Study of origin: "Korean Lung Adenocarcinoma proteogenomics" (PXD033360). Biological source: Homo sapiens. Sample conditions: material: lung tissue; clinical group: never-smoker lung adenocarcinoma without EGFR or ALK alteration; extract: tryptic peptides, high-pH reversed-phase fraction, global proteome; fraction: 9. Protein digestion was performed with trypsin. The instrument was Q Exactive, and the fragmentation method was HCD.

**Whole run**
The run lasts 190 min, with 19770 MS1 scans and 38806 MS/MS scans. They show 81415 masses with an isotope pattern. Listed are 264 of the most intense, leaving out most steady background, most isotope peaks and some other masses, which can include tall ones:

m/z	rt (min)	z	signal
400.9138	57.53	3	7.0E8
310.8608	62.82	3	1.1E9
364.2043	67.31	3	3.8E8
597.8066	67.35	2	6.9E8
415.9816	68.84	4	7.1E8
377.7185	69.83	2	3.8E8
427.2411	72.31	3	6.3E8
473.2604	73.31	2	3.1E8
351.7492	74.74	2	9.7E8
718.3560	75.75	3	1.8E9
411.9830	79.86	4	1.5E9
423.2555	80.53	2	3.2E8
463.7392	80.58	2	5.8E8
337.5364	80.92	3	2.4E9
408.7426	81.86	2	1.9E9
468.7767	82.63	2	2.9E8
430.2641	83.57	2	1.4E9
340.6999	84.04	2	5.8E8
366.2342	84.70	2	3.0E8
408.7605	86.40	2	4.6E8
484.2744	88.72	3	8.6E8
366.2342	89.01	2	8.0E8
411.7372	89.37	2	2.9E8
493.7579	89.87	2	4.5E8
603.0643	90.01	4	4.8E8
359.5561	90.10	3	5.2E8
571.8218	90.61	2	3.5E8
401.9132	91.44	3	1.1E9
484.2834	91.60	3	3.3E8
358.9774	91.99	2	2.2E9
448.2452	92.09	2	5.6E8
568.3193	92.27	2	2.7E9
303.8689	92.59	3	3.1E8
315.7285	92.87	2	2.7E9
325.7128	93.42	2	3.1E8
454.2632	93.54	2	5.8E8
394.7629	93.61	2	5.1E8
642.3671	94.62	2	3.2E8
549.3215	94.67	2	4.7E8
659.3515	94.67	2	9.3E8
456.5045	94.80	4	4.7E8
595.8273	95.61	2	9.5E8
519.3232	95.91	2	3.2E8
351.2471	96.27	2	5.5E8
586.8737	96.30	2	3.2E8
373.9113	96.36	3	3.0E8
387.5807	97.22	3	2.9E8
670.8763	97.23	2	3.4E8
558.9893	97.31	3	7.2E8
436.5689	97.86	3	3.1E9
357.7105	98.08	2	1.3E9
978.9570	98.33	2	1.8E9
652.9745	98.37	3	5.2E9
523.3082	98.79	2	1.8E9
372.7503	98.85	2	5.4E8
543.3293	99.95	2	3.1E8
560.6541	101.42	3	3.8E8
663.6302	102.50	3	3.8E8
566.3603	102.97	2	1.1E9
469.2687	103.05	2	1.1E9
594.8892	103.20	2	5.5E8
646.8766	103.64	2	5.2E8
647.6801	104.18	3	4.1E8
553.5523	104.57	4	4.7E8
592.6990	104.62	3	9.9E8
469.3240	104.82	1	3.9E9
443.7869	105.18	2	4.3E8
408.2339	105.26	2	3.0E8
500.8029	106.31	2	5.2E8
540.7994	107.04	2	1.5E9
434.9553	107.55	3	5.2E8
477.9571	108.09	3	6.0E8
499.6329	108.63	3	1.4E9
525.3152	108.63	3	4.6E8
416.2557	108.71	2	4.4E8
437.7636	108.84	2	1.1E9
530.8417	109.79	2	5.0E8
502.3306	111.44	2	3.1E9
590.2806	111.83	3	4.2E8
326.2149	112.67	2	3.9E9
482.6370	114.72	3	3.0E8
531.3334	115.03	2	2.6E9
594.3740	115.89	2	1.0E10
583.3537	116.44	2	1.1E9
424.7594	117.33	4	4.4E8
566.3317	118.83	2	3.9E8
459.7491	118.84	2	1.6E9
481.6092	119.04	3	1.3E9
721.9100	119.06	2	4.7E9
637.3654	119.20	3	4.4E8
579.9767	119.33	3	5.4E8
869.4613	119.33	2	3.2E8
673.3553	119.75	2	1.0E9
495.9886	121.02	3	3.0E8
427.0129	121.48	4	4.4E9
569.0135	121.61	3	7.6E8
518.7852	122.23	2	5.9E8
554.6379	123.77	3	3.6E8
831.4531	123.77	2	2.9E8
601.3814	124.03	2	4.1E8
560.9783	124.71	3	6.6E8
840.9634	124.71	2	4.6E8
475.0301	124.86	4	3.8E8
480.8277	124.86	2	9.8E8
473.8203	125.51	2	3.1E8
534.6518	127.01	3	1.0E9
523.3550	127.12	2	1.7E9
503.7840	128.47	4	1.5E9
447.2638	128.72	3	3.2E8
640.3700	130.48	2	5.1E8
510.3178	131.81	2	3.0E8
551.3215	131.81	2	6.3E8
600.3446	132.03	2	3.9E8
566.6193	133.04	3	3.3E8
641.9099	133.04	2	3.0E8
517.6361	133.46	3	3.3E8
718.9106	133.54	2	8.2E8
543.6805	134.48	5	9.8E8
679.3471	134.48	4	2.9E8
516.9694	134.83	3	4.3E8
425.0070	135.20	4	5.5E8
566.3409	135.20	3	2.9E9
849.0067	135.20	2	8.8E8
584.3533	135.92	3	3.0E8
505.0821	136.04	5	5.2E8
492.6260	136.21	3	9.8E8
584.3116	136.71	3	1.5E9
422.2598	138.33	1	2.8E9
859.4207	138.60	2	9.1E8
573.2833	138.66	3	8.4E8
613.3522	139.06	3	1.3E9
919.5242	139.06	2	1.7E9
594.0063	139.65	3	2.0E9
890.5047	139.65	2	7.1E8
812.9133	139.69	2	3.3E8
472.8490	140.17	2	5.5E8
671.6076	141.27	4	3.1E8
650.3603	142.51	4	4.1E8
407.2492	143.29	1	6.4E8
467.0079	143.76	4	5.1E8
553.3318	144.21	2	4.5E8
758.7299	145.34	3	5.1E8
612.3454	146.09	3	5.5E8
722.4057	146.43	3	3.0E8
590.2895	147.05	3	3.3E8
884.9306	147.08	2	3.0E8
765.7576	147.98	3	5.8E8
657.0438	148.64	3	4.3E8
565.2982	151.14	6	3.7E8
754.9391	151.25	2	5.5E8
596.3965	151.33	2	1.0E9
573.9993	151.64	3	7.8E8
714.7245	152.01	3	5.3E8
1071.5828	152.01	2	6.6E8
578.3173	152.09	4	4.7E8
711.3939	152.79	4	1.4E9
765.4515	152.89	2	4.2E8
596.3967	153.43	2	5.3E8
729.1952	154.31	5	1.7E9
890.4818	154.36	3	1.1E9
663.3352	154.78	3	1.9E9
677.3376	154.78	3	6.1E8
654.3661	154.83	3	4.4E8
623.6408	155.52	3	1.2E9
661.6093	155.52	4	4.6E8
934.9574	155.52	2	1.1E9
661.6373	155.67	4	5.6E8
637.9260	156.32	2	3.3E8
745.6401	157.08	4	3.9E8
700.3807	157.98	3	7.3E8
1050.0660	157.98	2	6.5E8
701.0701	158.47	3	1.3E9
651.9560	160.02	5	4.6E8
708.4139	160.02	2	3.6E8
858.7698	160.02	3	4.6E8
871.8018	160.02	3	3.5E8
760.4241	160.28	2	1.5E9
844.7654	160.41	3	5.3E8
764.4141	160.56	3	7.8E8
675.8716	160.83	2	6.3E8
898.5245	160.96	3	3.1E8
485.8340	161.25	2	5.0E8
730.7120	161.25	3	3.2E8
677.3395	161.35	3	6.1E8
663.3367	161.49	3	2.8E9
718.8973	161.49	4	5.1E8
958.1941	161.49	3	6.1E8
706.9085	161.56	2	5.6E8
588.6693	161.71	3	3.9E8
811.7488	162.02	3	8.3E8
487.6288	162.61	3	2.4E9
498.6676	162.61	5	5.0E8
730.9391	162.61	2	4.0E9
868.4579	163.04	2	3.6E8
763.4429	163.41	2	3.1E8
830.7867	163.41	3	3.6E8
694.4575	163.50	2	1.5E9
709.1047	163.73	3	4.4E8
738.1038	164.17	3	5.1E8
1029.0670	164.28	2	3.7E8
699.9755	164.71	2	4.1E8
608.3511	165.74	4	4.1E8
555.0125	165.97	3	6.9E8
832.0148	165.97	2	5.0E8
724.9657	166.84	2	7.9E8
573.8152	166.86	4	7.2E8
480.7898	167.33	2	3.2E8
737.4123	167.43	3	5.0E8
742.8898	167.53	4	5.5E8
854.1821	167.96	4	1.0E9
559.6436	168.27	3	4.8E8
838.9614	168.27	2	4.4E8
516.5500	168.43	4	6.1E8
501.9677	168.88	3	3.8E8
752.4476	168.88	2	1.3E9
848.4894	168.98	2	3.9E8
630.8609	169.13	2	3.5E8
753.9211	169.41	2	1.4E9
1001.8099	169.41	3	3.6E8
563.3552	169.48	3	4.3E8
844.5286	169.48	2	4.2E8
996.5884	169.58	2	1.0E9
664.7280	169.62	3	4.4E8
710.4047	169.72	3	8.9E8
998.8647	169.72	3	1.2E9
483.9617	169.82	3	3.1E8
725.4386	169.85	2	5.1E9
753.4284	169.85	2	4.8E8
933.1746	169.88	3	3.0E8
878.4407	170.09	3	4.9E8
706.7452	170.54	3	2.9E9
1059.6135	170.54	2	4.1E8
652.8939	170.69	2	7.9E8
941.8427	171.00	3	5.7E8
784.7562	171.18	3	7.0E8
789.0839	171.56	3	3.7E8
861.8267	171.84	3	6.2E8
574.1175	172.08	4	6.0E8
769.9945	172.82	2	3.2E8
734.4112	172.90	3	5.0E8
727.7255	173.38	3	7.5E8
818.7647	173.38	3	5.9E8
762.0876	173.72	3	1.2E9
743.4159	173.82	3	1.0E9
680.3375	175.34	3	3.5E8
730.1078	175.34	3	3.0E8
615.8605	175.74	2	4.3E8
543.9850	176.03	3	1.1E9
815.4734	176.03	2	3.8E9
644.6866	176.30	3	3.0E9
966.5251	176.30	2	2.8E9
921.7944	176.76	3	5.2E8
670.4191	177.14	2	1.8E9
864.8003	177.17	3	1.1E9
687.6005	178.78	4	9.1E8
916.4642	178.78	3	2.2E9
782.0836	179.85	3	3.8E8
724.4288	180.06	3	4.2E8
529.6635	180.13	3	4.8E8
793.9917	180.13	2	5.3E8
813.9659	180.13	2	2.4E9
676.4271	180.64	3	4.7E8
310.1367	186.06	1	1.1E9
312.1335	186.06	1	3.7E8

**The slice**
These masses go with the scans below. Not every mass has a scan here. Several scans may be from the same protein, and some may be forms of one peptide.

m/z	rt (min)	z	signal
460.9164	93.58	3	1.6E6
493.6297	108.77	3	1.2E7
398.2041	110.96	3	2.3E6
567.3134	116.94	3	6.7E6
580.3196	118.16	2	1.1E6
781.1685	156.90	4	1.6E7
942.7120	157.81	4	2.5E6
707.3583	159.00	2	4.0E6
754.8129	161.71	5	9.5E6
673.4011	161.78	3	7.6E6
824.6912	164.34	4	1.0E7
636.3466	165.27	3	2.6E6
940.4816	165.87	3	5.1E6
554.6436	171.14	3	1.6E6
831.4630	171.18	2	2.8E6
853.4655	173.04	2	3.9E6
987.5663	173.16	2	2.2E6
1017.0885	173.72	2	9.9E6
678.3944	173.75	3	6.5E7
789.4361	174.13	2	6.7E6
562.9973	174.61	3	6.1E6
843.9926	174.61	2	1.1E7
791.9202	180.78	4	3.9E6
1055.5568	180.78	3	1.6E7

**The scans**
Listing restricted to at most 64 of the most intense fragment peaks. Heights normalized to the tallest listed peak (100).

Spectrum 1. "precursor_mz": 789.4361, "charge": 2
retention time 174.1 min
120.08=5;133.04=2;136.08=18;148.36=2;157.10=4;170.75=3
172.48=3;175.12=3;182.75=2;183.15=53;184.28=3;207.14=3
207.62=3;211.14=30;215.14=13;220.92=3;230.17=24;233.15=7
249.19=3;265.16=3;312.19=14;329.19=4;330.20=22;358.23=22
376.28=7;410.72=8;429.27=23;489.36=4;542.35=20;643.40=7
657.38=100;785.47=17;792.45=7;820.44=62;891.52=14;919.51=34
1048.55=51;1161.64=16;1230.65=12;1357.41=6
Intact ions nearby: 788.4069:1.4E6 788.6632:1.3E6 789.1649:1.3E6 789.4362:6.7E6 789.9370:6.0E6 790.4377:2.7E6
Peak assignments: 136.08 [immonium Y], 183.15 [int(PL-CO)], 211.14 [int(PL)], 215.14 [y2-H2O], 230.17 [cleaved tag], 233.15 [y2], 312.19 [y3-H2O], 330.20 [y3], 358.23 [b1], 429.27 [b2], 542.35 [b3], 657.38 [b4], 792.45 [a5], 820.44 [b5], 891.52 [a6], 919.51 [b6], 1048.55 [b7], 1161.64 [b8], 1230.65 [b9-H2O]
Possible peptides:
* [TMT6plex]-QALDYVELSPLT (99%)

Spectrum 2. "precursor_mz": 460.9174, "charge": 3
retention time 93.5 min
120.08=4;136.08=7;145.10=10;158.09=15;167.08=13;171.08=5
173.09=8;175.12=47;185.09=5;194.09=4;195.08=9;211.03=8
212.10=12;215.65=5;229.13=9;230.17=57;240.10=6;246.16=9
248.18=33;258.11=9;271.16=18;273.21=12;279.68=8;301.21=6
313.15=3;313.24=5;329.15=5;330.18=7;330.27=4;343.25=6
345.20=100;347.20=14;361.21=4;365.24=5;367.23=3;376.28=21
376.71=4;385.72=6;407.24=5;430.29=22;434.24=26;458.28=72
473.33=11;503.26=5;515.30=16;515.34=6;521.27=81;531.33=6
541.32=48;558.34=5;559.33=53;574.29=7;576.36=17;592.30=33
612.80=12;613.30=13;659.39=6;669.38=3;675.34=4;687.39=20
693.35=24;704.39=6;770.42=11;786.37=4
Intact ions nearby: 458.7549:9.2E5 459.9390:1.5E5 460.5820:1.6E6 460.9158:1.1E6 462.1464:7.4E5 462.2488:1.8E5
Peak assignments: 145.10 [int(TA-CO)], 158.09 [y1-NH3], 173.09 [int(TA)], 175.12 [y1], 229.13 [y2-NH3], 230.17 [cleaved tag], 246.16 [y2], 330.18 [y3-NH3], 345.20 [b1], 347.20 [y3], 430.29 [a2], 434.24 [y4], 458.28 [b2], 503.26 [y5-H2O], 521.27 [y5], 531.33 [a3], 541.32 [b3-H2O], 559.33 [b3], 574.29 [y6-H2O], 592.30 [y6], 659.39 [a4], 669.38 [b4-H2O], 675.34 [y7-H2O], 687.39 [b4], 693.35 [y7], 770.42 [b5-H2O]
Possible peptides:
* [TMT6plex]-DLTQTASSTAR isolated at M+1 (99%)

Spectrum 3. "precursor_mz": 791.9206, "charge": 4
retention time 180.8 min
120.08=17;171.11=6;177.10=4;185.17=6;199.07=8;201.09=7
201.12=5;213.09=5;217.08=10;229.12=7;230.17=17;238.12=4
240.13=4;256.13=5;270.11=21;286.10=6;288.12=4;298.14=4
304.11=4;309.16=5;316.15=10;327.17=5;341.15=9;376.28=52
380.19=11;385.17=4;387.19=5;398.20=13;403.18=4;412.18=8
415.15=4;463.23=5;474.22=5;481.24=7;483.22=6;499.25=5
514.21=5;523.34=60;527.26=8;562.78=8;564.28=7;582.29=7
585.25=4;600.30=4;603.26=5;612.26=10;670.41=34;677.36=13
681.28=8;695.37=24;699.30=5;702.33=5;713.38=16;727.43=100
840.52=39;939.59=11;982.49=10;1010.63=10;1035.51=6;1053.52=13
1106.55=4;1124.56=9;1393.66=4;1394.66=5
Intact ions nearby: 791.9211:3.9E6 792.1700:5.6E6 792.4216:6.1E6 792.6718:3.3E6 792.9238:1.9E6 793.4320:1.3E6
Peak assignments: 120.08 [immonium F], 171.11 [int(VA)], 199.07 [int(ES-H2O)], 201.09 [int(AE)], 201.12 [int(SL)], 213.09 [int(PD)], 217.08 [int(ES)], 229.12 [int(VE)], 230.17 [cleaved tag], 238.12 [b3-H2O], 240.13 [int(PAA)], 256.13 [b3], 270.11 [int(PDG)], 286.10 [int(ESS-H2O)], 288.12 [int(AES)], 298.14 [int(VES-H2O)], 304.11 [int(ESS)], 309.16 [b4-H2O], 316.15 [int(VES)], 327.17 [b4], 341.15 [int(PDGA)], 376.28 [y1], 380.19 [b5-H2O], 387.19 [int(SEVA)], 398.20 [b5], 403.18 [int(VESS)], 412.18 [int(PDGAA)], 481.24 [b6-H2O], 483.22 [int(PDGAAA)], 499.25 [b6], 523.34 [y2], 582.29 [b7-H2O], 600.30 [b7], 670.41 [y3], 695.37 [b8-H2O], 713.38 [b8], 727.43 [y4], 840.52 [y5], 939.59 [y6], 982.49 [b11], 1010.63 [y7], 1035.51 [b12-H2O], 1053.52 [b12], 1106.55 [b13-H2O], 1124.56 [b13], 1393.66 [b16-H2O], 1394.66 [b16-H2O+i]
Possible peptides:
* TGPAATTLPDGAAAESLVESSEVAVIGFFK[TMT6plex] (99%)

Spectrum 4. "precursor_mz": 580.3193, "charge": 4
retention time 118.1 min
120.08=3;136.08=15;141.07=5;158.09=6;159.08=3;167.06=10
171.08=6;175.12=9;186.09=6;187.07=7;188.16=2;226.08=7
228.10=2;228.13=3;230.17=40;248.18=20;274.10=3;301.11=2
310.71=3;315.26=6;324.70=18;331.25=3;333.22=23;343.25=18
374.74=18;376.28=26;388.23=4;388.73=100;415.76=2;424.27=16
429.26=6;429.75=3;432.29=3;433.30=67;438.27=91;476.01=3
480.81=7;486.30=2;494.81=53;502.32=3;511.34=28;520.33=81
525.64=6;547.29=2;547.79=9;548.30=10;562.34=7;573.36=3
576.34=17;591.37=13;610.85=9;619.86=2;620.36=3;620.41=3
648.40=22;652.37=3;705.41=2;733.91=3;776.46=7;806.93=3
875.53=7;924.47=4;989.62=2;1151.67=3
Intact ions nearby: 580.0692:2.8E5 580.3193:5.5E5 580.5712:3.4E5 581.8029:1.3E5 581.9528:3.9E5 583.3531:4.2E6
Peak assignments: 136.08 [immonium Y], 141.07 [int(AS-H2O)], 158.09 [int(NA-CO)], 159.08 [int(AS)], 186.09 [int(NA)], 187.07 [int(GE)], 228.13 [int(QV)], 230.17 [cleaved tag], 274.10 [int(SGE)], 301.11 [int(GEN)], 315.26 [a1], 324.70 [b4^2], 343.25 [b1], 376.28 [y1], 388.73 [b5^2], 429.26 [b6-H2O^2], 429.75 [b6-NH3^2], 433.30 [y2], 438.27 [b6^2], 486.30 [b7-NH3^2], 494.81 [b7^2], 502.32 [y3-H2O], 511.34 [b3], 520.33 [y3], 573.36 [y4-H2O], 576.34 [b8^2], 591.37 [y4], 610.85 [b9-H2O^2], 619.86 [b9^2], 620.36 [b9^2+i], 620.41 [a4], 648.40 [b4], 705.41 [y5], 776.46 [b5], 806.93 [b13^2], 875.53 [b6], 1151.67 [b8]
Possible peptides:
* [TMT6plex]-IPAHQVLYSTSGENASGK[TMT6plex] isolated at M+1 (99%)

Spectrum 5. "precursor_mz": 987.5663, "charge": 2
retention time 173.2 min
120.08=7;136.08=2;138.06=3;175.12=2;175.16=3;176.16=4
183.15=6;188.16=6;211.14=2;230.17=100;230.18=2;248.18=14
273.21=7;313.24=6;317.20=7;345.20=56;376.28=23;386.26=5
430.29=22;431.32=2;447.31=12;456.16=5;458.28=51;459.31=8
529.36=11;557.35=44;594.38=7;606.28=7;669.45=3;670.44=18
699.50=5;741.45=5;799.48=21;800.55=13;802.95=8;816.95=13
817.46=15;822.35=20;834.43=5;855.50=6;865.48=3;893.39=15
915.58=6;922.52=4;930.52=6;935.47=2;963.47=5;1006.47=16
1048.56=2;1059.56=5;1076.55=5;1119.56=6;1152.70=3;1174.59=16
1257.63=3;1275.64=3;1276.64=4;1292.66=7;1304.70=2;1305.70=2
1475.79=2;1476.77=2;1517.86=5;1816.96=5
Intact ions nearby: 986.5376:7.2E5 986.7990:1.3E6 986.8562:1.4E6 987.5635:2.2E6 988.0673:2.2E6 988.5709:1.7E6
Peak assignments: 183.15 [int(PL-CO)], 211.14 [int(PL)], 230.17 [cleaved tag], 317.20 [a1], 345.20 [b1], 430.29 [a2], 431.32 [int(TK[TMT6plex]-CO)], 458.28 [b2], 459.31 [int(TK[TMT6plex])], 529.36 [a3], 557.35 [b3], 669.45 [int(TK[TMT6plex]PL)], 670.44 [b4], 699.50 [y4], 799.48 [b5], 800.55 [y5], 816.95 [b10^2], 817.46 [b10^2+i], 865.48 [b11^2], 915.58 [y6], 930.52 [b6], 1059.56 [b7], 1174.59 [b8], 1257.63 [b9-H2O], 1275.64 [b9], 1304.70 [y9], 1305.70 [y9+i]
Possible peptides:
* [TMT6plex]-DIVIEMEDTK[TMT6plex]PLL (99%)

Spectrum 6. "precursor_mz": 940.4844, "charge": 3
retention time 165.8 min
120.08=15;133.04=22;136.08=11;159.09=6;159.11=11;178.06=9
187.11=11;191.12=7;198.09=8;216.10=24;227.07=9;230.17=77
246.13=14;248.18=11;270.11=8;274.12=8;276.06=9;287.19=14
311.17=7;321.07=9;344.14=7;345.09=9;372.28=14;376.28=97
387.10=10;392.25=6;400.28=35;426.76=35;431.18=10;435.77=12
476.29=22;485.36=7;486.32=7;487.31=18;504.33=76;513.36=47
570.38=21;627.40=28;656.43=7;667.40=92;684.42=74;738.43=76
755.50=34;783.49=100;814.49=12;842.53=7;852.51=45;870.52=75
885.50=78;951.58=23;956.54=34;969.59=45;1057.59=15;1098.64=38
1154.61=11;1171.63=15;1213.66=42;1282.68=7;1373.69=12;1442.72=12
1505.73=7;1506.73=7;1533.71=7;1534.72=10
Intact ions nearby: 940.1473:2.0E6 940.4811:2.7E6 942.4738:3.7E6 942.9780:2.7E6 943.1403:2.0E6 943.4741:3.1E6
Peak assignments: 120.08 [immonium F], 133.04 [immonium C(cam)], 136.08 [immonium Y], 159.11 [int(VS-CO)], 187.11 [int(VS)], 198.09 [int(NT-H2O)], 216.10 [int(NT)], 230.17 [cleaved tag], 246.13 [int(C[Carbamidomethyl]L-CO)], 274.12 [int(C[Carbamidomethyl]L)], 276.06 [int(DC[Carbamidomethyl])], 287.19 [b1], 321.07 [int(C[Carbamidomethyl]C[Carbamidomethyl])], 344.14 [int(VED)], 372.28 [a2], 376.28 [y1], 400.28 [b2], 431.18 [int(SVED)], 485.36 [a3], 486.32 [y2-H2O], 487.31 [y2-NH3], 504.33 [y2], 513.36 [b3], 570.38 [b4], 627.40 [b5], 656.43 [a6], 667.40 [y3], 684.42 [b6], 738.43 [y4], 755.50 [a7], 783.49 [b7], 842.53 [a8], 852.51 [b8-H2O], 870.52 [b8], 885.50 [y5], 951.58 [b9-H2O], 956.54 [y6], 969.59 [b9], 1057.59 [y7], 1098.64 [b10], 1154.61 [y8-NH3], 1171.63 [y8], 1213.66 [b11], 1373.69 [b12], 1505.73 [a13], 1506.73 [a13+i], 1533.71 [b13], 1534.72 [b13+i]
Possible peptides:
* [TMT6plex]-GLLGGGVSVEDC[Carbamidomethyl]C[Carbamidomethyl]LNTAFAYQK[TMT6plex] isolated at M+2 (99%)

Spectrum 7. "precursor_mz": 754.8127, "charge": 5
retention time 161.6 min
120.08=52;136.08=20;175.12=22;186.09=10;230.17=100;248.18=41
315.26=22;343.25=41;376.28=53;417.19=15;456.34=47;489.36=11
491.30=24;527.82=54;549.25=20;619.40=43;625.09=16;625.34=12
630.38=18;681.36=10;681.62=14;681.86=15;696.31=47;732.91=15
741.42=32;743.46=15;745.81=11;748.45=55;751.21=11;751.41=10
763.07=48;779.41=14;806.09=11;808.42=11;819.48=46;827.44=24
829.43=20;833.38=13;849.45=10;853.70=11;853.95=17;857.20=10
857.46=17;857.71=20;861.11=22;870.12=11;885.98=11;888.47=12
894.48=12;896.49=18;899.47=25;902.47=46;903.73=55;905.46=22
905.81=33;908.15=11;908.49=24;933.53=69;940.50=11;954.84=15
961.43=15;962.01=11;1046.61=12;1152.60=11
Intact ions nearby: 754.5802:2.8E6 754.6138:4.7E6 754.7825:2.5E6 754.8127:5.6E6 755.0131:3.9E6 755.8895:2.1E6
Peak assignments: 120.08 [immonium F], 136.08 [immonium Y], 186.09 [int(AN)], 230.17 [cleaved tag], 315.26 [a1], 343.25 [b1], 376.28 [y1], 456.34 [b2], 491.30 [y2], 527.82 [y6^2], 619.40 [b3], 630.38 [y3-NH3], 732.91 [y10-NH3^2], 741.42 [y10^2], 743.46 [y4-NH3], 748.45 [b4], 763.07 [b17^3], 819.48 [b5], 829.43 [b19^3], 849.45 [y12^2], 908.15 [y20^3], 908.49 [y20^3+i], 933.53 [b6], 962.01 [y14^2], 1046.61 [b7]
Possible peptides:
* [TMT6plex]-LLYEANLPENFRRPQTDQAVEFFIRDK[TMT6plex] isolated at M+2 (98%)

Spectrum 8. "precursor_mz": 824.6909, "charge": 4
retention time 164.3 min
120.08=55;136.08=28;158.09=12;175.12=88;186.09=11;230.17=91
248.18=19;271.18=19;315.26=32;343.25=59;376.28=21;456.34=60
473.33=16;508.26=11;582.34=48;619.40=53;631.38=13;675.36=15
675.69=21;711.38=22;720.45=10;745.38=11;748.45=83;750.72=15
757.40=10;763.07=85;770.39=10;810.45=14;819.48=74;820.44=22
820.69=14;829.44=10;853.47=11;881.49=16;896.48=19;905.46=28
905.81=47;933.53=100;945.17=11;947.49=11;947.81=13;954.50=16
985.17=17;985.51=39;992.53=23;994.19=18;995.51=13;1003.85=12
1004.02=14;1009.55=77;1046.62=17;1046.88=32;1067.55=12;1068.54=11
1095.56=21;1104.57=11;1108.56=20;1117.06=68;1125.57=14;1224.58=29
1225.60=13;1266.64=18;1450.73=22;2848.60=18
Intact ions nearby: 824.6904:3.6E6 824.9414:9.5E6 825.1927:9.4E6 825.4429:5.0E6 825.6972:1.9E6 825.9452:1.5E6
Peak assignments: 120.08 [immonium F], 136.08 [immonium Y], 158.09 [y1-NH3], 175.12 [y1], 186.09 [int(AN)], 230.17 [cleaved tag], 271.18 [y2-NH3], 315.26 [a1], 343.25 [b1], 456.34 [b2], 582.34 [y4], 619.40 [b3], 675.36 [y16^3], 675.69 [y16^3+i], 711.38 [y5], 720.45 [a4], 748.45 [b4], 750.72 [y18^3], 763.07 [b17^3], 810.45 [y6], 819.48 [b5], 820.44 [p-NH3^4], 820.69 [p-NH3^4+i], 829.44 [b19^3], 881.49 [y7], 933.53 [b6], 954.50 [b22^3], 985.17 [y24^3], 985.51 [y24^3+i], 992.53 [y8-NH3], 1004.02 [y16-NH3^2], 1009.55 [y8], 1068.54 [y17-NH3^2], 1117.06 [y18-NH3^2], 1125.57 [y18^2], 1450.73 [y12]
Possible peptides:
* [TMT6plex]-LLYEANLPENFRRPQTDQAVEFFIR (99%)

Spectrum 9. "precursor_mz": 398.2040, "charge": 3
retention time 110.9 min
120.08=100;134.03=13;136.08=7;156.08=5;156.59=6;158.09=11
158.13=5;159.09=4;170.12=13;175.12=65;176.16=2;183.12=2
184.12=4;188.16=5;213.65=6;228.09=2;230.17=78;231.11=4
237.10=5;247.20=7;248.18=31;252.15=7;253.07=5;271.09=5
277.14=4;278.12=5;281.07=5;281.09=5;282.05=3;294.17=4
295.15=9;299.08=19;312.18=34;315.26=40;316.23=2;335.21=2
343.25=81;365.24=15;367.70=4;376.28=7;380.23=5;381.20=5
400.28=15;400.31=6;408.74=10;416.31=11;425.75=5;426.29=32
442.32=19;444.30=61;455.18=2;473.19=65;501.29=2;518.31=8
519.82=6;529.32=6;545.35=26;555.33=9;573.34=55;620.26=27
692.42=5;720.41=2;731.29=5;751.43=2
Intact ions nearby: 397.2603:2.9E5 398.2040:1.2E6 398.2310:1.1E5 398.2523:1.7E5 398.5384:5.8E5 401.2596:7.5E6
Peak assignments: no ion series assigned
Possible peptides: unidentified

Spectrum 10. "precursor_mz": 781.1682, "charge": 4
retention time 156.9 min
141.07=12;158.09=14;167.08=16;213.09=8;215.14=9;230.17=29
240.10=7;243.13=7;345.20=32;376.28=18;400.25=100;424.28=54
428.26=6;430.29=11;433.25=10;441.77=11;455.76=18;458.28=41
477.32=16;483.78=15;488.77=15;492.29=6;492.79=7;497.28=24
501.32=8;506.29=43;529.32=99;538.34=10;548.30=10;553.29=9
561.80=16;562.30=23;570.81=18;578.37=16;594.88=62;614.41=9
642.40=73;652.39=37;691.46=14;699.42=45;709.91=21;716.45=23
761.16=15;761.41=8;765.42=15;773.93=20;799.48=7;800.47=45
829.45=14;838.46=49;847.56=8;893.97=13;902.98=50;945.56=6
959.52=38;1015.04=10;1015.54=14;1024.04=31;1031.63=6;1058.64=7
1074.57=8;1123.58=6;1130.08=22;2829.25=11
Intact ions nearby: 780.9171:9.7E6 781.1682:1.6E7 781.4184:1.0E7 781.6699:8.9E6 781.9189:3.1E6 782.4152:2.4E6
Peak assignments: 215.14 [int(LT)], 230.17 [cleaved tag], 243.13 [int(EI)], 345.20 [b1], 376.28 [y1], 424.28 [y5^2], 430.29 [a2], 458.28 [b2], 477.32 [y2], 501.32 [a3], 529.32 [b3], 538.34 [y7^2], 578.37 [y3], 594.88 [y8^2], 614.41 [a4], 642.40 [b4], 652.39 [y9^2], 691.46 [y4], 699.42 [b5], 709.91 [y10^2], 765.42 [y11-NH3^2], 773.93 [y11^2], 829.45 [y12-H2O^2], 838.46 [y12^2], 847.56 [y5], 893.97 [y13-H2O^2], 902.98 [y13^2], 945.56 [y6-NH3], 959.52 [y14^2], 1015.04 [y15-H2O^2], 1015.54 [y15-NH3^2], 1024.04 [y15^2], 1058.64 [y7-NH3], 1074.57 [y16^2], 1130.08 [y17-NH3^2]
Possible peptides:
* [TMT6plex]-DIALGM[Oxidation]QTEIEEQDDILDRLTTK[TMT6plex] (90%)

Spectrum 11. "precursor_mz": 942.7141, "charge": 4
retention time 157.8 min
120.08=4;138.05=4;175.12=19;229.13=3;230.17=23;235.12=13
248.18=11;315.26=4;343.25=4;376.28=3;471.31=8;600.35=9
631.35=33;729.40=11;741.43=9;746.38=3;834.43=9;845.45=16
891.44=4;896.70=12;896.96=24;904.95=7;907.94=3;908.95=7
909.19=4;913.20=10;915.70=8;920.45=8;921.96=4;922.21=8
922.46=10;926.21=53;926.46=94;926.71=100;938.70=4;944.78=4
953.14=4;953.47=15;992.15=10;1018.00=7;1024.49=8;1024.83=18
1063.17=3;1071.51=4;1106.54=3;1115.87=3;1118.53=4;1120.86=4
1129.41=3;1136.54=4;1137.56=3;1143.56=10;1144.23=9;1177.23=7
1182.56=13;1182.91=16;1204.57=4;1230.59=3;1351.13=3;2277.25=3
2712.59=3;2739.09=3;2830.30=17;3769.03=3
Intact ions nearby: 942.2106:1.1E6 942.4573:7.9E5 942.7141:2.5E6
Peak assignments: no ion series assigned
Possible peptides: no confident match

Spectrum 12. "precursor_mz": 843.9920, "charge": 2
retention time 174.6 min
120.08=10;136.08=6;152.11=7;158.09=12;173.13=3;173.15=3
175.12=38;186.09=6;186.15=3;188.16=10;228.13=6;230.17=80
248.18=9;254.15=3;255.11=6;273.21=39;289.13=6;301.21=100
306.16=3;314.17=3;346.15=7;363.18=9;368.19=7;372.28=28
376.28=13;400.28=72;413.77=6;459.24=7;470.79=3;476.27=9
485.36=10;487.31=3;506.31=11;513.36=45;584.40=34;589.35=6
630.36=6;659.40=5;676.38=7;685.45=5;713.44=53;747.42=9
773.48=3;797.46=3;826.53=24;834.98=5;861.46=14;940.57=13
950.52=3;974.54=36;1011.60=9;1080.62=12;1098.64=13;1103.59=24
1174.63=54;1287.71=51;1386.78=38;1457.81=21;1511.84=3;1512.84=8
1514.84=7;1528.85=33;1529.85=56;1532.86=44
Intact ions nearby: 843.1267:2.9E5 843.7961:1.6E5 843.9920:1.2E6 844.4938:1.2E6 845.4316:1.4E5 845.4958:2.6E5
Peak assignments: 158.09 [y1-NH3], 175.12 [y1], 186.09 [int(NA)], 228.13 [int(LN)], 230.17 [cleaved tag], 273.21 [a1], 289.13 [y2-NH3], 301.21 [b1], 306.16 [y2], 314.17 [int(LAE)], 346.15 [y3-NH3], 363.18 [y3], 372.28 [a2], 400.28 [b2], 459.24 [y4-NH3], 476.27 [y4], 485.36 [a3], 513.36 [b3], 584.40 [b4], 589.35 [y5], 676.38 [y6], 685.45 [a5], 713.44 [b5], 747.42 [y7], 826.53 [b6], 834.98 [p-H2O^2], 861.46 [y8], 940.57 [b7], 974.54 [y9], 1011.60 [b8], 1080.62 [b9-H2O], 1098.64 [b9], 1103.59 [y10], 1174.63 [y11], 1287.71 [y12], 1386.78 [y13]
Possible peptides:
* [TMT6plex]-AVLAELNASLLGMR (99%)

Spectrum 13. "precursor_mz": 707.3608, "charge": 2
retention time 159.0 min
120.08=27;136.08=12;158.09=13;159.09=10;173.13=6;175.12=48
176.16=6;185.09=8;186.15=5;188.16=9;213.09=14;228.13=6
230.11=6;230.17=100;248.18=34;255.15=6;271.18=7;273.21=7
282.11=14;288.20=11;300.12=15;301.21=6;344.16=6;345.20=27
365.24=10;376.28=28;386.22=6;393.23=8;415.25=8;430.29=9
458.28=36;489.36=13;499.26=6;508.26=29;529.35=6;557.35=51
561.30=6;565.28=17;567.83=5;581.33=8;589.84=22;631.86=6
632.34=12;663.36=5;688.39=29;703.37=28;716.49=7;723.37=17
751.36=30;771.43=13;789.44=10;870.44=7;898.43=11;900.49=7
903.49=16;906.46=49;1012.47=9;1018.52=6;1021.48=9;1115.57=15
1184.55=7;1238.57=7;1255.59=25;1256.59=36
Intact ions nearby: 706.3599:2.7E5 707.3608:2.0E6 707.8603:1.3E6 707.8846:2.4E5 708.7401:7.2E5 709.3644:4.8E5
Peak assignments: 120.08 [immonium F], 136.08 [immonium Y], 158.09 [y1-NH3], 159.09 [immonium W], 175.12 [y1], 230.17 [cleaved tag], 271.18 [y2-NH3], 288.20 [y2], 365.24 [a1], 393.23 [b1], 499.26 [y4-NH3], 508.26 [b2], 565.28 [b3], 663.36 [y5], 723.37 [a4], 751.36 [b4], 870.44 [a5], 898.43 [b5], 906.46 [y7], 1012.47 [b6], 1021.48 [y8]
Possible peptides:
* [TMT6plex]-YDGWFNNLR (99%)

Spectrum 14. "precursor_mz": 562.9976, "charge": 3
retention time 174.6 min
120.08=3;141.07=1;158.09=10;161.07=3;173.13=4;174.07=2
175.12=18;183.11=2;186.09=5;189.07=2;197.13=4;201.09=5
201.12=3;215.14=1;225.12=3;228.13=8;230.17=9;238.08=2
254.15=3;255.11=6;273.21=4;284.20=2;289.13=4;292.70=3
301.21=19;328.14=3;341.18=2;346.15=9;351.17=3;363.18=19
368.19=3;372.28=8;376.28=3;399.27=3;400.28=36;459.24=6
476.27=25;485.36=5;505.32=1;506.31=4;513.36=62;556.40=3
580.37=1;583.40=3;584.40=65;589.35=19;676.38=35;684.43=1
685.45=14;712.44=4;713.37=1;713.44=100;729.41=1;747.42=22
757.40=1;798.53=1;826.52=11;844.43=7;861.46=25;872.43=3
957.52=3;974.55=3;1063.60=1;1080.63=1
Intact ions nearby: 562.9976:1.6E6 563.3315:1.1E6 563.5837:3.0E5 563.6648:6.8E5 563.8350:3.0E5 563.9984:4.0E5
Same neutral mass as scan 12, in a different charge state and at about the same time. The peaks in common include scan 12's y1, y3, y4, y5, y6, y7, y8 and y9.
Peak assignments: 158.09 [y1-NH3], 161.07 [int(GM-CO)], 173.13 [int(SL-CO)], 175.12 [y1], 183.11 [int(SL-H2O)], 186.09 [int(NA)], 189.07 [int(GM)], 201.09 [int(AE)], 201.12 [int(SL)], 228.13 [int(LN)], 230.17 [cleaved tag], 273.21 [a1], 284.20 [int(VLA)], 289.13 [y2-NH3], 301.21 [b1], 346.15 [y3-NH3], 363.18 [y3], 372.28 [a2], 400.28 [b2], 459.24 [y4-NH3], 476.27 [y4], 485.36 [a3], 513.36 [b3], 556.40 [a4], 584.40 [b4], 589.35 [y5], 676.38 [y6], 685.45 [a5], 713.44 [b5], 729.41 [y7-H2O], 747.42 [y7], 798.53 [a6], 826.52 [b6], 844.43 [y8-NH3], 861.46 [y8], 957.52 [y9-NH3], 974.55 [y9], 1080.63 [b9-H2O]
Possible peptides:
* [TMT6plex]-AVLAELNASLLGMR (99%)

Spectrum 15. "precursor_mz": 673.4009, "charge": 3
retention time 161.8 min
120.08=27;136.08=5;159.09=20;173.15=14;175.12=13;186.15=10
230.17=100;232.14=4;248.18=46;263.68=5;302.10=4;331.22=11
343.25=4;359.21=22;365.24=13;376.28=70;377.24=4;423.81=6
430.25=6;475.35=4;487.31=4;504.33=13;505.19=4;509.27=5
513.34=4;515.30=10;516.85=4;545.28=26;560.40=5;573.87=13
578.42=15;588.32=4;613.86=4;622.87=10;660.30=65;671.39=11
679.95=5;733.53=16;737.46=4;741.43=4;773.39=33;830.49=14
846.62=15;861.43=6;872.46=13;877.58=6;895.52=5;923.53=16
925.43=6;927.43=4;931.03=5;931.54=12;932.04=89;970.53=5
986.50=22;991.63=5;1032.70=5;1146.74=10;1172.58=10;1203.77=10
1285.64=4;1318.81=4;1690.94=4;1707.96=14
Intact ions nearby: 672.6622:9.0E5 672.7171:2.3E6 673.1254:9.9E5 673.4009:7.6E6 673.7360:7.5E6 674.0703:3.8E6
Peak assignments: 159.09 [immonium W], 230.17 [cleaved tag], 302.10 [int(ADD)], 331.22 [a1], 359.21 [b1], 376.28 [y1], 423.81 [y3^2], 430.25 [b2], 516.85 [y4^2], 545.28 [b3], 573.87 [y5^2], 660.30 [b4], 679.95 [y7^2], 733.53 [y2], 737.46 [y8^2], 773.39 [b5], 830.49 [y10^2], 846.62 [y3], 872.46 [b6], 986.50 [b7], 1032.70 [y4], 1146.74 [y5], 1172.58 [b8]
Possible peptides:
* [TMT6plex]-EADDIVNWLK[TMT6plex]K[TMT6plex] (99%)

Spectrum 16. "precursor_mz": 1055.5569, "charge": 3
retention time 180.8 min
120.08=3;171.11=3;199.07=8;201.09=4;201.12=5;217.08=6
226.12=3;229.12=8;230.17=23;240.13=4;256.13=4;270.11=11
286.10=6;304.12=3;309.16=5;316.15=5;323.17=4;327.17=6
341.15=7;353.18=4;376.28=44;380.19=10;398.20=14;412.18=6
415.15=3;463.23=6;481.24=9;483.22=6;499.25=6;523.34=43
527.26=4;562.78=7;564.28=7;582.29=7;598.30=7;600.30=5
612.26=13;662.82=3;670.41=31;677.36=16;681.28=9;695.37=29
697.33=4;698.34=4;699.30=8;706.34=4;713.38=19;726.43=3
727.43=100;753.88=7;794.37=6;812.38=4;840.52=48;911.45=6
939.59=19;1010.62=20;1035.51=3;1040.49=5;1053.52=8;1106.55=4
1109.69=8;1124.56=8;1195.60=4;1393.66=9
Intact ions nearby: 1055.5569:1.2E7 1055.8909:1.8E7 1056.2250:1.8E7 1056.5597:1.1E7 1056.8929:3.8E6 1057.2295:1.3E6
The same neutral mass as scan 3, in a different charge state and at about the same time. Recurring here: scan 3's b13, y1, y2, y3, y4, y5, y6 and y7.
Peak assignments: 120.08 [immonium F], 171.11 [int(VA)], 199.07 [int(ES-H2O)], 201.09 [int(AE)], 201.12 [int(SL)], 217.08 [int(ES)], 226.12 [int(GPA)], 229.12 [int(VE)], 230.17 [cleaved tag], 240.13 [int(PAA)], 256.13 [b3], 270.11 [int(PDG)], 286.10 [int(ESS-H2O)], 304.12 [int(ESS)], 309.16 [b4-H2O], 316.15 [int(VES)], 327.17 [b4], 341.15 [int(PDGA)], 376.28 [y1], 380.19 [b5-H2O], 398.20 [b5], 412.18 [int(PDGAA)], 481.24 [b6-H2O], 483.22 [int(PDGAAA)], 499.25 [b6], 523.34 [y2], 582.29 [b7-H2O], 600.30 [b7], 670.41 [y3], 695.37 [b8-H2O], 713.38 [b8], 727.43 [y4], 840.52 [y5], 939.59 [y6], 1010.62 [y7], 1035.51 [b12-H2O], 1053.52 [b12], 1106.55 [b13-H2O], 1109.69 [y8], 1124.56 [b13], 1195.60 [b14], 1393.66 [b16-H2O]
Possible peptides:
* TGPAATTLPDGAAAESLVESSEVAVIGFFK[TMT6plex] (99%)

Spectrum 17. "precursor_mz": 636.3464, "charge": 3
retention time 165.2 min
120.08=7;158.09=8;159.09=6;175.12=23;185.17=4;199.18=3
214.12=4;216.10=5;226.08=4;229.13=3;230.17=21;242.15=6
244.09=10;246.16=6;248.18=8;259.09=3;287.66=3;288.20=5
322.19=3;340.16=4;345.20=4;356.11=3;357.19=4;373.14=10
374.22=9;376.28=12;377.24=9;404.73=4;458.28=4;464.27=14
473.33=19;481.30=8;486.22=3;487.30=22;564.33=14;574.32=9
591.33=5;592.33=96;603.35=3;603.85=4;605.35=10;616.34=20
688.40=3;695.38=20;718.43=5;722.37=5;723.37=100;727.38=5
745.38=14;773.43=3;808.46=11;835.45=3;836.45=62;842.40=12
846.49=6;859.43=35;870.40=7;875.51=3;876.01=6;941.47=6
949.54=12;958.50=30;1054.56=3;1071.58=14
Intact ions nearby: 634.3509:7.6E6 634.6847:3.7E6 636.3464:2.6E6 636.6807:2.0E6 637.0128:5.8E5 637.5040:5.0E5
Peak assignments: 120.08 [immonium F], 158.09 [y1-NH3], 175.12 [y1], 214.12 [int(VN)], 216.10 [int(SQ)], 226.08 [int(NE-H2O)], 229.13 [y2-NH3], 230.17 [cleaved tag], 242.15 [int(LQ)], 244.09 [int(NE)], 246.16 [y2], 259.09 [int(EE)], 357.19 [y3-NH3], 373.14 [int(NEE)], 374.22 [y3], 377.24 [b1], 464.27 [b2], 486.22 [int(NEEL)], 487.30 [y4], 564.33 [a3], 574.32 [b3-H2O], 592.33 [b3], 616.34 [y5], 695.38 [a4], 723.37 [b4], 727.38 [y6-H2O], 745.38 [y6], 808.46 [a5], 836.45 [b5], 842.40 [y7-NH3], 859.43 [y7], 941.47 [y8-NH3], 949.54 [b6], 958.50 [y8], 1054.56 [y9-NH3], 1071.58 [y9]
Possible peptides:
* [TMT6plex]-FSQMLIVNEELQAR (99%)

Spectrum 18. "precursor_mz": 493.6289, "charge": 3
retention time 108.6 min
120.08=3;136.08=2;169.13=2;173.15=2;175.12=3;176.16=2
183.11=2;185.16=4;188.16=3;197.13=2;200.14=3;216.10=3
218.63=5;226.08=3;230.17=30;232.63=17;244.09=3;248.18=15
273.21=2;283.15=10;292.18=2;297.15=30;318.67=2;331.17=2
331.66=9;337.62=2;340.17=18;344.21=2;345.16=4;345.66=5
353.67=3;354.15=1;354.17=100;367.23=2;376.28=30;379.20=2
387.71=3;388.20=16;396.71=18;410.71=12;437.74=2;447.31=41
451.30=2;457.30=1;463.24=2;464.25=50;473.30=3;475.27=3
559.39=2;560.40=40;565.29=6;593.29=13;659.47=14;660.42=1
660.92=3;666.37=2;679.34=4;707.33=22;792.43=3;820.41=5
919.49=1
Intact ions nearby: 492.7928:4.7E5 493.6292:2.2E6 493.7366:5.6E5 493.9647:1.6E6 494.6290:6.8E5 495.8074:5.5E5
Peak assignments: 216.10 [int(EN-CO)], 226.08 [int(EN-H2O)], 230.17 [cleaved tag], 232.63 [b2^2], 244.09 [int(EN)], 297.15 [b3^2], 345.16 [b4-H2O^2], 345.66 [b4-NH3^2], 354.17 [b4^2], 376.28 [y1], 410.71 [b5^2], 447.31 [y2], 464.25 [b2], 560.40 [y3], 565.29 [a3], 593.29 [b3], 659.47 [y4], 679.34 [a4], 707.33 [b4], 820.41 [b5], 919.49 [b6]
Possible peptides:
* [TMT6plex]-D[Dehydrated]HENIVIAK[TMT6plex] (85%)
* another sequence or form (15%)

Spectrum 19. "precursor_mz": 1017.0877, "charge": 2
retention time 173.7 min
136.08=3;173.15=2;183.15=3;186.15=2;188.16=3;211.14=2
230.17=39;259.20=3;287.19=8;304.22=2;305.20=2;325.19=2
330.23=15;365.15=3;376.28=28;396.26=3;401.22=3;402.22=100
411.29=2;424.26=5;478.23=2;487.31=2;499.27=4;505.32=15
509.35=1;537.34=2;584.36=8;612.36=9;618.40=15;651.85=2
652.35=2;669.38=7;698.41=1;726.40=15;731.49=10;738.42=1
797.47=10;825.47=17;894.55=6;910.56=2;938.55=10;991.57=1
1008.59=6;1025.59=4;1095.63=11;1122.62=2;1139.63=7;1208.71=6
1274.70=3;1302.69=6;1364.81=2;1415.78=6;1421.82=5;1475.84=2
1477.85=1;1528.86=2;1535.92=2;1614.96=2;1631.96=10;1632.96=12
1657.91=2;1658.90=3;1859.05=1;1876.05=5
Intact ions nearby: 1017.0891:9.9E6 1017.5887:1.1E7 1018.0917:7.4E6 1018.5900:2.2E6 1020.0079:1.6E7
Peak assignments: 136.08 [immonium Y], 183.15 [int(PL-CO)], 211.14 [int(PL)], 230.17 [cleaved tag], 259.20 [a1], 287.19 [b1], 325.19 [int(PLGG)], 365.15 [int(SNY)], 376.28 [y1], 402.22 [b2], 424.26 [int(PLGGV)], 478.23 [int(ISNY)], 487.31 [y2-H2O], 499.27 [b3], 505.32 [y2], 537.34 [int(PLGGVI)], 584.36 [a4], 612.36 [b4], 618.40 [y3], 669.38 [b5], 698.41 [a6], 726.40 [b6], 731.49 [y4], 797.47 [a7], 825.47 [b7], 894.55 [y5], 910.56 [a8], 938.55 [b8], 991.57 [y6-NH3], 1008.59 [y6], 1025.59 [b9], 1095.63 [y7], 1139.63 [b10], 1208.71 [y8], 1274.70 [a11], 1302.69 [b11], 1364.81 [y10], 1415.78 [b12], 1421.82 [y11], 1528.86 [b13], 1631.96 [y13], 1632.96 [y13+i], 1657.91 [b14], 1658.90 [b14+i]
Possible peptides:
* [TMT6plex]-GDPLGGVISNYLLEK[TMT6plex] (99%)

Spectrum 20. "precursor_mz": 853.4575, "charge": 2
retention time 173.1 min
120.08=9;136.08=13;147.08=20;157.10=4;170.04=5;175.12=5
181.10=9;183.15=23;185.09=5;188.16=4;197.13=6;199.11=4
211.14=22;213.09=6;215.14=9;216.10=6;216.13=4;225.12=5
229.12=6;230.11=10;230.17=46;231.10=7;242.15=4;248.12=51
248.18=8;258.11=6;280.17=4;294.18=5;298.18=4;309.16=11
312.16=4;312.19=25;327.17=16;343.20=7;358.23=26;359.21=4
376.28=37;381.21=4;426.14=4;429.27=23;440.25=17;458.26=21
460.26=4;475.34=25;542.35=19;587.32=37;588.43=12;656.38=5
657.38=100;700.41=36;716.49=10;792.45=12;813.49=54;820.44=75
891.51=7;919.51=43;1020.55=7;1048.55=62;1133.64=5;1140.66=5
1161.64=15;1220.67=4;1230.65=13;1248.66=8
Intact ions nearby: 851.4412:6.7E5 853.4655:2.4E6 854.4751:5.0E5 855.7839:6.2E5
Relative to scan 1, this peptide measures about 128.04 Da heavier. The peaks in common include scan 1's b1, b2, b3, b4, b5, b6, b7 and b8.
Peak assignments: 136.08 [immonium Y], 147.08 [y1], 157.10 [int(SP-CO)], 183.15 [int(PL-CO)], 185.09 [int(SP)], 197.13 [int(LT-H2O)], 211.14 [int(PL)], 215.14 [int(LT)], 229.12 [int(LD)], 230.11 [y2-H2O], 230.17 [cleaved tag], 231.10 [y2-NH3], 248.12 [y2], 280.17 [int(LSP-H2O)], 294.18 [int(PLT-H2O)], 298.18 [int(LSP)], 312.19 [int(PLT)], 343.20 [y3-H2O], 358.23 [b1], 429.27 [b2], 440.25 [y4-H2O], 458.26 [y4], 542.35 [b3], 657.38 [b4], 792.45 [a5], 820.44 [b5], 891.51 [a6], 919.51 [b6], 1020.55 [a7], 1048.55 [b7], 1133.64 [a8], 1161.64 [b8], 1220.67 [a9], 1230.65 [b9-H2O], 1248.66 [b9]
Possible peptides:
* [TMT6plex]-QALDYVELSPLTQ (90%)

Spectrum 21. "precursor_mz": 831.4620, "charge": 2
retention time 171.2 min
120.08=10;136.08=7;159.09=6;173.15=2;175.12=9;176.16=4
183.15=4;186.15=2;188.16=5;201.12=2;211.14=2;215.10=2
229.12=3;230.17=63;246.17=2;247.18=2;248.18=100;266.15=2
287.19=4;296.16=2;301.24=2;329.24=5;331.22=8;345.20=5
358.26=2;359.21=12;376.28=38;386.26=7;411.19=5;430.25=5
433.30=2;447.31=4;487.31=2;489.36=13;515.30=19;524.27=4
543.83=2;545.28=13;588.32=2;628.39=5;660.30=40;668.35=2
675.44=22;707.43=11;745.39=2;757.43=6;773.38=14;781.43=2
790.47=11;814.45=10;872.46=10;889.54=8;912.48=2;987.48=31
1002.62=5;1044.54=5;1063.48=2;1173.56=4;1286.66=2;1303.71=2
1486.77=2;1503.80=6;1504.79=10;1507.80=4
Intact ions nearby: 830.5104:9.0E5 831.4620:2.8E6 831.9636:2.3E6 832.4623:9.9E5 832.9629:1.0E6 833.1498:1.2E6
Relative to scan 15, the neutral mass is about 356.27 Da lighter. The peaks in common include scan 15's b1, b2, b3, b4, b5, b6 and y1. Moved by the same mass: that scan's y5 to 790.47 (y4 here).
Peak assignments: 159.09 [immonium W], 201.12 [int(DI-CO)], 215.10 [int(VN[Deamidated])], 229.12 [int(DI)], 230.17 [cleaved tag], 331.22 [a1], 358.26 [y1-H2O], 359.21 [b1], 376.28 [y1], 430.25 [b2], 489.36 [y2], 545.28 [b3], 660.30 [b4], 675.44 [y3], 745.39 [a5], 773.38 [b5], 790.47 [y4], 872.46 [b6], 889.54 [y5], 987.48 [b7], 1002.62 [y6], 1173.56 [b8], 1286.66 [b9], 1303.71 [y9]
Possible peptides:
* [TMT6plex]-EADDIVN[Deamidated]WLK[TMT6plex] (99%)

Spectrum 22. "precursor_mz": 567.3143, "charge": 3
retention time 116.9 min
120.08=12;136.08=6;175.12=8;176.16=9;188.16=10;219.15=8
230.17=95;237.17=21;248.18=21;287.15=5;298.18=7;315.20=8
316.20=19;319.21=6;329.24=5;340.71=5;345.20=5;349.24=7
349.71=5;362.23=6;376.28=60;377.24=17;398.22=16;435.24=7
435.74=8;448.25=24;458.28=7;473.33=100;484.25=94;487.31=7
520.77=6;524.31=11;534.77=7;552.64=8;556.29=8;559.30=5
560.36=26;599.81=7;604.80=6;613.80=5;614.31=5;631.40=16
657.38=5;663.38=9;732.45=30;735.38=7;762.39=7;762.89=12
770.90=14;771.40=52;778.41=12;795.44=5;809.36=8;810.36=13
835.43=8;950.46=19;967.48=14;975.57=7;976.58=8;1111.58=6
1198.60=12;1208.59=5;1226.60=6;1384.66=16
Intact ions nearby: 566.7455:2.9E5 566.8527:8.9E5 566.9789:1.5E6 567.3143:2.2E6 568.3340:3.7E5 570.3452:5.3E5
Peak assignments: 120.08 [immonium F], 230.17 [cleaved tag], 237.17 [y2^2], 316.20 [y4^2], 340.71 [b3^2], 349.24 [a1], 376.28 [y1], 377.24 [b1], 398.22 [b4^2], 473.33 [y2], 484.25 [b6^2], 524.31 [b2], 534.77 [b7^2], 560.36 [y3], 604.80 [b9-H2O^2], 613.80 [b9^2], 614.31 [b9^2+i], 631.40 [y4], 663.38 [b3-NH3], 732.45 [y5], 778.41 [b4-NH3], 795.44 [b4], 835.43 [b5-NH3], 950.46 [b6-NH3], 967.48 [b6], 1198.60 [a9], 1208.59 [b9-H2O], 1226.60 [b9]
Possible peptides:
* [TMT6plex]-FFRN[Deamidated]GDTASPK[TMT6plex] isolated at M+1 (90%)

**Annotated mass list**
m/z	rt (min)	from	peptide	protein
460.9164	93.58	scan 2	[TMT6plex]-DLTQTASSTAR isolated at M+1	MYOF
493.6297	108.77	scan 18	[TMT6plex]-D[Dehydrated]HENIVIAK[TMT6plex]	P4HB
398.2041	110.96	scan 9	not assigned	-
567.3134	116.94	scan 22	[TMT6plex]-FFRN[Deamidated]GDTASPK[TMT6plex] isolated at M+1	P4HB
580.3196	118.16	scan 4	[TMT6plex]-IPAHQVLYSTSGENASGK[TMT6plex] isolated at M+1	MYOF
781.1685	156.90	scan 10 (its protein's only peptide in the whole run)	[TMT6plex]-DIALGM[Oxidation]QTEIEEQDDILDRLTTK[TMT6plex]	SNAP29 (rests on one peptide)
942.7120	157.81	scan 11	not assigned	-
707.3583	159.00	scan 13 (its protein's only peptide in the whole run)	[TMT6plex]-YDGWFNNLR	DUOX2 (rests on one peptide)
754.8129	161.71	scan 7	[TMT6plex]-LLYEANLPENFRRPQTDQAVEFFIRDK[TMT6plex] isolated at M+2	SMAP1
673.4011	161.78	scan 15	[TMT6plex]-EADDIVNWLK[TMT6plex]K[TMT6plex]	P4HB
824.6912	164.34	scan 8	[TMT6plex]-LLYEANLPENFRRPQTDQAVEFFIR	SMAP1
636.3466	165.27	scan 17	[TMT6plex]-FSQMLIVNEELQAR	EPS8L1
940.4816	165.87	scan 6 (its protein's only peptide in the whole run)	[TMT6plex]-GLLGGGVSVEDC[Carbamidomethyl]C[Carbamidomethyl]LNTAFAYQK[TMT6plex] isolated at M+2	CFP (rests on one peptide)
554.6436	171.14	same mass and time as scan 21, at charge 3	[TMT6plex]-EADDIVN[Deamidated]WLK[TMT6plex]	P4HB
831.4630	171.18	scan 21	[TMT6plex]-EADDIVN[Deamidated]WLK[TMT6plex]	P4HB
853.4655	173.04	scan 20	[TMT6plex]-QALDYVELSPLTQ	TRIOBP
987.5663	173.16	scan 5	[TMT6plex]-DIVIEMEDTK[TMT6plex]PLL	MYOF
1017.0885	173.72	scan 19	[TMT6plex]-GDPLGGVISNYLLEK[TMT6plex]	MYO1B
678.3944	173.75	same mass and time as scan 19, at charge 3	[TMT6plex]-GDPLGGVISNYLLEK[TMT6plex]	MYO1B
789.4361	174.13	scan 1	[TMT6plex]-QALDYVELSPLT	TRIOBP
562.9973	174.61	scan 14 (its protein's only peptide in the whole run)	[TMT6plex]-AVLAELNASLLGMR	NEMF (rests on one peptide)
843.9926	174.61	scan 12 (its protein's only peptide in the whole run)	[TMT6plex]-AVLAELNASLLGMR	NEMF (rests on one peptide)
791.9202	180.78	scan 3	TGPAATTLPDGAAAESLVESSEVAVIGFFK[TMT6plex]	P4HB
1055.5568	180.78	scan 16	TGPAATTLPDGAAAESLVESSEVAVIGFFK[TMT6plex]	P4HB

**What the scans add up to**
- Scans 1 and 20: 2 peptides of TRIO and F-actin-binding protein (TRIOBP, Q9H2D6). These scans cover residues 1941-1953 of its 2365 residues.
- Scans 2, 4 and 5: 3 peptides of Myoferlin (MYOF, Q9NZM1). These scans cover residues 791-808, 1030-1040 and 1427-1439 of its 2061 residues.
- Scans 3, 15, 16, 18, 21 and 22: 5 peptides of Protein disulfide-isomerase (P4HB, P07237). These scans cover residues 104-114, 121-131, 133-162 and 416-424 of its 508 residues.
- Scans 7 and 8: 2 peptides of Stromal membrane-associated protein 1 (SMAP1, Q8IYB5). These scans cover residues 96-122 of its 467 residues.